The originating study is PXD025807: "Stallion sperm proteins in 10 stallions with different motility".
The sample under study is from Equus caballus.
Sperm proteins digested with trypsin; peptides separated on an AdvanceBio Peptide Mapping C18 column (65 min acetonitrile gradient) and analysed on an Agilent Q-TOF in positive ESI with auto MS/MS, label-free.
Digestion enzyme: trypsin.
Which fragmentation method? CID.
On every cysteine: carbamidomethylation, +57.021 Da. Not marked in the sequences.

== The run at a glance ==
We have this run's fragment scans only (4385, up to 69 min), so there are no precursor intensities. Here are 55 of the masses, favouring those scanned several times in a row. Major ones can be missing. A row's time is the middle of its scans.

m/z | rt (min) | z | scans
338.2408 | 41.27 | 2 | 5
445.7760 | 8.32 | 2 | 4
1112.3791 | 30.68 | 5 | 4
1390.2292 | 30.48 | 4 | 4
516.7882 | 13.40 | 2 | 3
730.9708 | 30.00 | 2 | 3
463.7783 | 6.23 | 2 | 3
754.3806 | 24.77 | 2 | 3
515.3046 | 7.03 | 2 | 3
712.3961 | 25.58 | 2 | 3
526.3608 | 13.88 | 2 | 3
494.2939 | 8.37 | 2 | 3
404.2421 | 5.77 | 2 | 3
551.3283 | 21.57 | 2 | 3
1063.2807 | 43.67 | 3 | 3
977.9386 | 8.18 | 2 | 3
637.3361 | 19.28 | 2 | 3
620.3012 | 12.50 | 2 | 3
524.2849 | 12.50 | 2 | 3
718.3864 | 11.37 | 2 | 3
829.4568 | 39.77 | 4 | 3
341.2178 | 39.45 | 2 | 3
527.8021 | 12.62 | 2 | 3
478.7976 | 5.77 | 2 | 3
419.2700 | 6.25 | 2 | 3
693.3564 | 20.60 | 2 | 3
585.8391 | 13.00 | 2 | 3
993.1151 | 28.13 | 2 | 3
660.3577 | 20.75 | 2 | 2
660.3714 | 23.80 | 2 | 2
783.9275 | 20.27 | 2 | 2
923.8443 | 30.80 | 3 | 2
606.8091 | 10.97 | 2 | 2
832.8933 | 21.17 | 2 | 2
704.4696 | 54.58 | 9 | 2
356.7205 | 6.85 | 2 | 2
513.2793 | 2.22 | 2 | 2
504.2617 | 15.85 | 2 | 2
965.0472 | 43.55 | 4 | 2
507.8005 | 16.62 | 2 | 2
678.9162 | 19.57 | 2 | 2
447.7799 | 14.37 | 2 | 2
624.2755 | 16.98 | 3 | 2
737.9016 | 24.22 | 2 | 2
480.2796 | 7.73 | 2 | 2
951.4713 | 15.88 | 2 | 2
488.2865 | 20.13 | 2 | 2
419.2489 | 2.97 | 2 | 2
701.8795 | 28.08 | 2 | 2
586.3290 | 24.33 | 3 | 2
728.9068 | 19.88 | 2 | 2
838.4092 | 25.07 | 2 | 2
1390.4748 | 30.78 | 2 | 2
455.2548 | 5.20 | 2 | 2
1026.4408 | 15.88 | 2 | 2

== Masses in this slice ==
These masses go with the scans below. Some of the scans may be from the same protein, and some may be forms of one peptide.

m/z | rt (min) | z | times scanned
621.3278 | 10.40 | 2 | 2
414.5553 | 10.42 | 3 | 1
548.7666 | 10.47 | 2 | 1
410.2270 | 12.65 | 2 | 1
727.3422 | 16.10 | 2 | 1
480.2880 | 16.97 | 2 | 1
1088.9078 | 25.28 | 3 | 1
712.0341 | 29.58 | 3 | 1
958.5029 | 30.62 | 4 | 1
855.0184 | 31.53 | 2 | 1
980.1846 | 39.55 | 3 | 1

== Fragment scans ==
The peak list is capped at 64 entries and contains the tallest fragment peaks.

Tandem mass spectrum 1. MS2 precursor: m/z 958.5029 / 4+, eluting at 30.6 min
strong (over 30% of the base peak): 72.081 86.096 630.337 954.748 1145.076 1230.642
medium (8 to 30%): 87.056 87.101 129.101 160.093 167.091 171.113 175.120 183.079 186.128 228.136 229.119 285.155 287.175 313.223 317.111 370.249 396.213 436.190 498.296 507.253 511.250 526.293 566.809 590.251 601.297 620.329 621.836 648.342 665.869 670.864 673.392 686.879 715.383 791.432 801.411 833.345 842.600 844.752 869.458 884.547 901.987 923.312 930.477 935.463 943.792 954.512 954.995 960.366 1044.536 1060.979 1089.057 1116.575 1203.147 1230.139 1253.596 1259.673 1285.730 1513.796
Plausible peptides:
* GYTGKPITDVINIGIGGSDLGPLMVTEALKPYSSGGPR, probability 90%
Peak annotations: {"Imm-V": 72.081, "Imm-L/I": 86.096, "Imm-N": 87.056, "Imm-L/I isotope": 87.101, "y1": 175.120, "internal GIG": 228.136, "internal NIG": 285.155, "internal ALK": 313.223, "internal GGSD": 317.111, "b5": 507.253, "y11++": 566.809, "b12++": 630.337, "b13++": 686.879, "b14++": 715.383, "b16-H2O++": 791.432, "y24+++": 801.411, "y17++": 901.987, "y18++": 930.477, "y20++": 1044.536, "y22++": 1116.575, "y23++": 1145.076, "y25++": 1230.139, "y25++ isotope": 1230.642, "b12": 1259.673}

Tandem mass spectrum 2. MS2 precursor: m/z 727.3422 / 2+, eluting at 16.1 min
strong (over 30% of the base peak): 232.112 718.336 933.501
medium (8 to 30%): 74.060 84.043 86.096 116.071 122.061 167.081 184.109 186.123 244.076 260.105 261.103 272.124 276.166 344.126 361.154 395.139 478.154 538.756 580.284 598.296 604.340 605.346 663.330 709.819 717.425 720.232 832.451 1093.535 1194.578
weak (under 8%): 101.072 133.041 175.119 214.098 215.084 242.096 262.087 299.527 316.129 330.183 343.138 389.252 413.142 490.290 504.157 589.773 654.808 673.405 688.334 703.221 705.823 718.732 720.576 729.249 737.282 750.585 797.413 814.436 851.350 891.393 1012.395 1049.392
Plausible peptides:
* QMTCTDINTLTR, probability 99%
Peak annotations: {"Imm-T": 74.060, "Imm-Q-NH3": 84.043, "Imm-L/I": 86.096, "a1": 101.072, "Imm-C(cam)": 133.041, "y1": 175.119, "a2": 232.112, "b2-H2O": 242.096, "internal TC-H2O": 244.076, "b2": 260.105, "internal TC": 262.087, "y2": 276.166, "b3-NH3": 344.126, "b3": 361.154, "y3": 389.252, "b4-NH3": 504.157, "y9-NH3++": 538.756, "y5": 604.340, "y6": 717.425, "precursor-H2O++": 718.336, "b6-NH3": 720.232, "y7-H2O": 814.436, "y7": 832.451, "y8": 933.501, "y9": 1093.535, "y10": 1194.578}

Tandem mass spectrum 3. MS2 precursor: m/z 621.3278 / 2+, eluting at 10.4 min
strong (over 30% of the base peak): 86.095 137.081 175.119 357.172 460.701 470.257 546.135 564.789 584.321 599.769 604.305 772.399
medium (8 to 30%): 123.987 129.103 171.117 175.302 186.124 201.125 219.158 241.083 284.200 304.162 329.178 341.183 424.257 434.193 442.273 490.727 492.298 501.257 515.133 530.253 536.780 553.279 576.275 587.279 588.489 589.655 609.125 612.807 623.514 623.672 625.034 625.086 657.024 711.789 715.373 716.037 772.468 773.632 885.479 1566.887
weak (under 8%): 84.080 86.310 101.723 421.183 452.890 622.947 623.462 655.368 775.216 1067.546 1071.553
Plausible peptides:
* LGADIGKGPEER, probability 99%
Peak annotations: {"Imm-K-NH3": 84.080, "Imm-L/I": 86.095, "y1": 175.119, "y2": 304.162, "b4": 357.172, "b5": 470.257, "y4": 530.253, "y11++": 564.789, "y5": 587.279, "precursor-NH3++": 612.807, "b7": 655.368, "y6": 715.373, "y7": 772.399, "y8": 885.479, "b11": 1067.546, "y10": 1071.553}

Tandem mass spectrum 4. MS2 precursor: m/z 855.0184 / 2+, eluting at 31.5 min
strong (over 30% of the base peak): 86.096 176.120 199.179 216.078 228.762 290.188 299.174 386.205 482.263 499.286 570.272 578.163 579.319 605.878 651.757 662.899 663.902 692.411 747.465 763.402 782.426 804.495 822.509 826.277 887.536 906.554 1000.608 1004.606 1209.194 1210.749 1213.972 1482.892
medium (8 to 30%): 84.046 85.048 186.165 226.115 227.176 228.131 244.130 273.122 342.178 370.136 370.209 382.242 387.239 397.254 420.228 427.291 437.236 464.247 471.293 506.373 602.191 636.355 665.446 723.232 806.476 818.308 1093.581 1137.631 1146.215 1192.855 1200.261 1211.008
Plausible peptides:
* LIGTNPILPLVVFANK, probability 90%
Peak annotations: {"Imm-L/I": 86.096, "a2": 199.179, "b2": 227.176, "y2-NH3": 244.130, "internal IGTN": 386.205, "a5": 471.293, "b5-NH3": 482.263, "b5": 499.286, "b6-NH3": 579.319, "y11++": 605.878, "y12++": 662.899, "b7-NH3": 692.411, "b8-H2O": 804.495, "b8": 822.509, "y8": 887.536, "y9": 1000.608, "y11": 1210.749, "y14": 1482.892}

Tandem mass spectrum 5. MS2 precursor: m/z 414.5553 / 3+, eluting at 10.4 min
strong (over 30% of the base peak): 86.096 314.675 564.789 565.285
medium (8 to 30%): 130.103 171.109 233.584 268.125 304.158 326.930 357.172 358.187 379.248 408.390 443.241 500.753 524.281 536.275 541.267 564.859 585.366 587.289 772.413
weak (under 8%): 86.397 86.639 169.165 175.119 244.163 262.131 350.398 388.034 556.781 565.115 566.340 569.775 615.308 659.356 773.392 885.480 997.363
The same neutral mass as scan 3, in a different charge state and at about the same time. Shared peaks include scan 3's b4, y1, y2, y5, y8 and y11++.
Plausible peptides:
* LGADIGKGPEER, probability 99%
Peak annotations: {"Imm-L/I": 86.096, "y1": 175.119, "y2": 304.158, "b4": 357.172, "y6++": 358.187, "y8++": 443.241, "y9++": 500.753, "y10++": 536.275, "y11++": 564.789, "y11++ isotope": 565.285, "y5": 587.289, "y8": 885.480}

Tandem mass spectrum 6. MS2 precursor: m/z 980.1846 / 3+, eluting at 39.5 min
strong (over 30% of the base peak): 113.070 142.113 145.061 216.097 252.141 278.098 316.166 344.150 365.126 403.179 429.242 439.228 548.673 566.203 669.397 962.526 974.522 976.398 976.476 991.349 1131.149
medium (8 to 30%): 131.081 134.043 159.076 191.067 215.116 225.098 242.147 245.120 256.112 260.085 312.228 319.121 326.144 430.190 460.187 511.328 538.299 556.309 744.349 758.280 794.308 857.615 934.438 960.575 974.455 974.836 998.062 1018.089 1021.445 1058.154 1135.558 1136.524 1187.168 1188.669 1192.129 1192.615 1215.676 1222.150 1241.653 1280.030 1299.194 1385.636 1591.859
Plausible peptides:
* GTGGALVLVLYDKIKEFLNIDIGGSSSGD, probability 99%
Peak annotations: {"a2": 131.081, "y1": 134.043, "b2": 159.076, "y2": 191.067, "b3": 216.097, "internal GAL": 242.147, "y3-H2O": 260.085, "y3": 278.098, "internal VLV": 312.228, "internal GSSS": 319.121, "b5-H2O": 326.144, "b5": 344.150, "y4": 365.126, "b6-H2O": 439.228, "b7-H2O": 538.299, "b7": 556.309, "y7": 566.203, "b8": 669.397, "y9": 794.308, "precursor-NH3+++": 974.522, "y11": 1021.445, "b22++": 1187.168, "y22++": 1192.129, "b23++": 1215.676, "y23++": 1241.653}

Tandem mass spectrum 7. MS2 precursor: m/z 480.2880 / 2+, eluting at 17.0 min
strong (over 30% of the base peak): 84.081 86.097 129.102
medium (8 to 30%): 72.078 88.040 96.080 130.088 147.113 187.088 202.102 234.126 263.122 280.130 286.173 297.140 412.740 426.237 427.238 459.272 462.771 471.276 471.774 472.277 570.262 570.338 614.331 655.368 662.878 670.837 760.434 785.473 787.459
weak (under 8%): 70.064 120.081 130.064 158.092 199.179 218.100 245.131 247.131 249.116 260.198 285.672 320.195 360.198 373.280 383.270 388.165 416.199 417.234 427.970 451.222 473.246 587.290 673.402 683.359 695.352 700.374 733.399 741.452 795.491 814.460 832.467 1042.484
Plausible peptides:
* KASWNLLK, probability 99%
Peak annotations: {"Imm-K-NH3": 84.081, "Imm-L/I": 86.097, "y1-H2O": 129.102, "y1-NH3": 130.088, "y1": 147.113, "y2": 260.198, "y3": 373.280, "precursor-H2O++": 471.276, "precursor-NH3++": 471.774, "precursor-NH3++ isotope": 472.277, "b4": 473.246, "b5-NH3": 570.262, "b5": 587.290, "y5": 673.402, "b6-NH3": 683.359, "b6": 700.374, "y6": 760.434}

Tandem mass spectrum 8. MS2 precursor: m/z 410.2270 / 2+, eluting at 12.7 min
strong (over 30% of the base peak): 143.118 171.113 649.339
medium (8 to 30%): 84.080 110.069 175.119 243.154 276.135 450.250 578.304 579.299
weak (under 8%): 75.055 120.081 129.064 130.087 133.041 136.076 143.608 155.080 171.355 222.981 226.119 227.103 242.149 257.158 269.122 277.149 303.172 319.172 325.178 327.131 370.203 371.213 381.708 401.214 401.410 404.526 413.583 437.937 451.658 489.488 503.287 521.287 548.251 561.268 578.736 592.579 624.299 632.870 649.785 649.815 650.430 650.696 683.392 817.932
Plausible peptides:
* GIAGAFQR, probability 99%
Peak annotations: {"Imm-F": 120.081, "internal AG": 129.064, "a2": 143.118, "b2": 171.113, "y1": 175.119, "b3": 242.149, "internal FQ": 276.135, "y2": 303.172, "y6++": 325.178, "b5": 370.203, "precursor-H2O++": 401.214, "y3": 450.250, "y4": 521.287, "y5-NH3": 561.268, "y5": 578.304, "y6": 649.339}

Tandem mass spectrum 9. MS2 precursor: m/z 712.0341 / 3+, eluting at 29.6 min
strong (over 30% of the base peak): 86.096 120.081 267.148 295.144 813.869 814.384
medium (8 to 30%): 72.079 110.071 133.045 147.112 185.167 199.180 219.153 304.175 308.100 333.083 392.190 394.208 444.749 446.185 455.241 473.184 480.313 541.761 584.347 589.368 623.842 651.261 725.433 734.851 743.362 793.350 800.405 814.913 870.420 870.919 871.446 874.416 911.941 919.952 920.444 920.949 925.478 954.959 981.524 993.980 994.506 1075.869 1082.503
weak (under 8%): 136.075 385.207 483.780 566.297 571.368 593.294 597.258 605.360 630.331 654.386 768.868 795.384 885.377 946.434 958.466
Plausible peptides:
* RFPNGIDFLADYAHSLGLK, probability 90%
Peak annotations: {"Imm-L/I": 86.096, "Imm-H": 110.071, "Imm-F": 120.081, "Imm-Y": 136.075, "y1": 147.112, "b2": 304.175, "b7-NH3++": 392.190, "y8++": 444.749, "b10++": 566.297, "y6": 654.386, "y7": 725.433, "b7": 800.405, "b18++": 994.506}

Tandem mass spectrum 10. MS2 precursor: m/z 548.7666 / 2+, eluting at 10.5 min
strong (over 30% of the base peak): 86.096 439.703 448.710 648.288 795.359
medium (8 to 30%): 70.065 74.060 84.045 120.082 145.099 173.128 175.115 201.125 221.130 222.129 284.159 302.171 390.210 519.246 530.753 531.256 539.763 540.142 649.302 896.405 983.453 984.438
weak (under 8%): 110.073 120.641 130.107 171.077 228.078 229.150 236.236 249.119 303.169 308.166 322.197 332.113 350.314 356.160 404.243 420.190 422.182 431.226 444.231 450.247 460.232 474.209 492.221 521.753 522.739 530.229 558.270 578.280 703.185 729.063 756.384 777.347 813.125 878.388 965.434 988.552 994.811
Plausible peptides:
* LSTFEETNR, probability 99%
Peak annotations: {"Imm-T": 74.060, "Imm-E-H2O": 84.045, "Imm-L/I": 86.096, "Imm-F": 120.082, "a2": 173.128, "b2": 201.125, "b3-H2O": 284.159, "b3": 302.171, "y3": 390.210, "b4-H2O": 431.226, "y7-H2O++": 439.703, "y7++": 448.710, "y8++": 492.221, "y4": 519.246, "precursor-H2O++": 539.763, "b5": 578.280, "y5": 648.288, "y6-H2O": 777.347, "y6": 795.359, "y7-H2O": 878.388, "y7": 896.405, "y8-H2O": 965.434, "y8": 983.453}

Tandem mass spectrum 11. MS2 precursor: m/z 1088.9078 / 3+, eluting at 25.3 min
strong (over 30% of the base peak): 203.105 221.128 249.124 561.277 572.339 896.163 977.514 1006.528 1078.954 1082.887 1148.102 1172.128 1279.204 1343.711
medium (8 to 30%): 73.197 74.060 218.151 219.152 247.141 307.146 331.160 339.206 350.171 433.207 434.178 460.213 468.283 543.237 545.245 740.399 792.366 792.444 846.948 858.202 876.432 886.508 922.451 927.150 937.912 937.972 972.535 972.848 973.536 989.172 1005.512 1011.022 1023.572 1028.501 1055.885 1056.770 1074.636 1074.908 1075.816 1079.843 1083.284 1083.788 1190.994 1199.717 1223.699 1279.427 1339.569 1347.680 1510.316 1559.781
Plausible peptides:
* TFTTQETITNAETAKEWLLLSAKDPSAVAK, probability 90%
Peak annotations: {"y1++": 74.060, "y2": 218.151, "a2": 221.128, "b2": 249.124, "internal TTQ": 331.160, "b3": 350.171, "b4-H2O": 433.207, "b5-H2O": 561.277, "y6": 572.339, "y9": 886.508, "b8": 922.451, "y10": 973.536, "precursor-H2O+++": 1082.887, "y22++": 1172.128, "y12": 1199.717, "y24++": 1279.204, "y25++": 1343.711, "b29++": 1559.781}

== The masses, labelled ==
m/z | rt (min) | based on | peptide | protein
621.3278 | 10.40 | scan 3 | LGADIGKGPEER | SLC25A31
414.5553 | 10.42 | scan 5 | LGADIGKGPEER | SLC25A31
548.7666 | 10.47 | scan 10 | LSTFEETNR | ODF2
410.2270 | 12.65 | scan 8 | GIAGAFQR | ATP5MF
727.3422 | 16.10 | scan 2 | QMTCTDINTLTR | ODF2
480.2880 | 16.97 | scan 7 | KASWNLLK | IZUMO1
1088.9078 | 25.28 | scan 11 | TFTTQETITNAETAKEWLLLSAKDPSAVAK | GPI
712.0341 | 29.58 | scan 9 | RFPNGIDFLADYAHSLGLK | NAGA
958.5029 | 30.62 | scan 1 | GYTGKPITDVINIGIGGSDLGPLMVTEALKPYSSGGPR | GPI
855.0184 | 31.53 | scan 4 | LIGTNPILPLVVFANK | ARL9
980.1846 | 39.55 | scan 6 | GTGGALVLVLYDKIKEFLNIDIGGSSSGD | SLC25A31

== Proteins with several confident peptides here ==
- Scans 1 and 11: 2 peptides of Glucose-6-phosphate isomerase (GPI, A0A9L0SXU9). These scans cover residues 231-268 and 300-329 of its 646 residues.
- Scans 2 and 10: 2 peptides of Outer dense fiber protein 2 (ODF2, A0A3Q2H439). These scans cover residues 323-334 and 343-351 of its 912 residues.
- Scans 3, 5 and 6: 2 peptides of ADP/ATP translocase (SLC25A31, F7DPW3). These scans cover residues 157-168 and 295-323 of its 323 residues.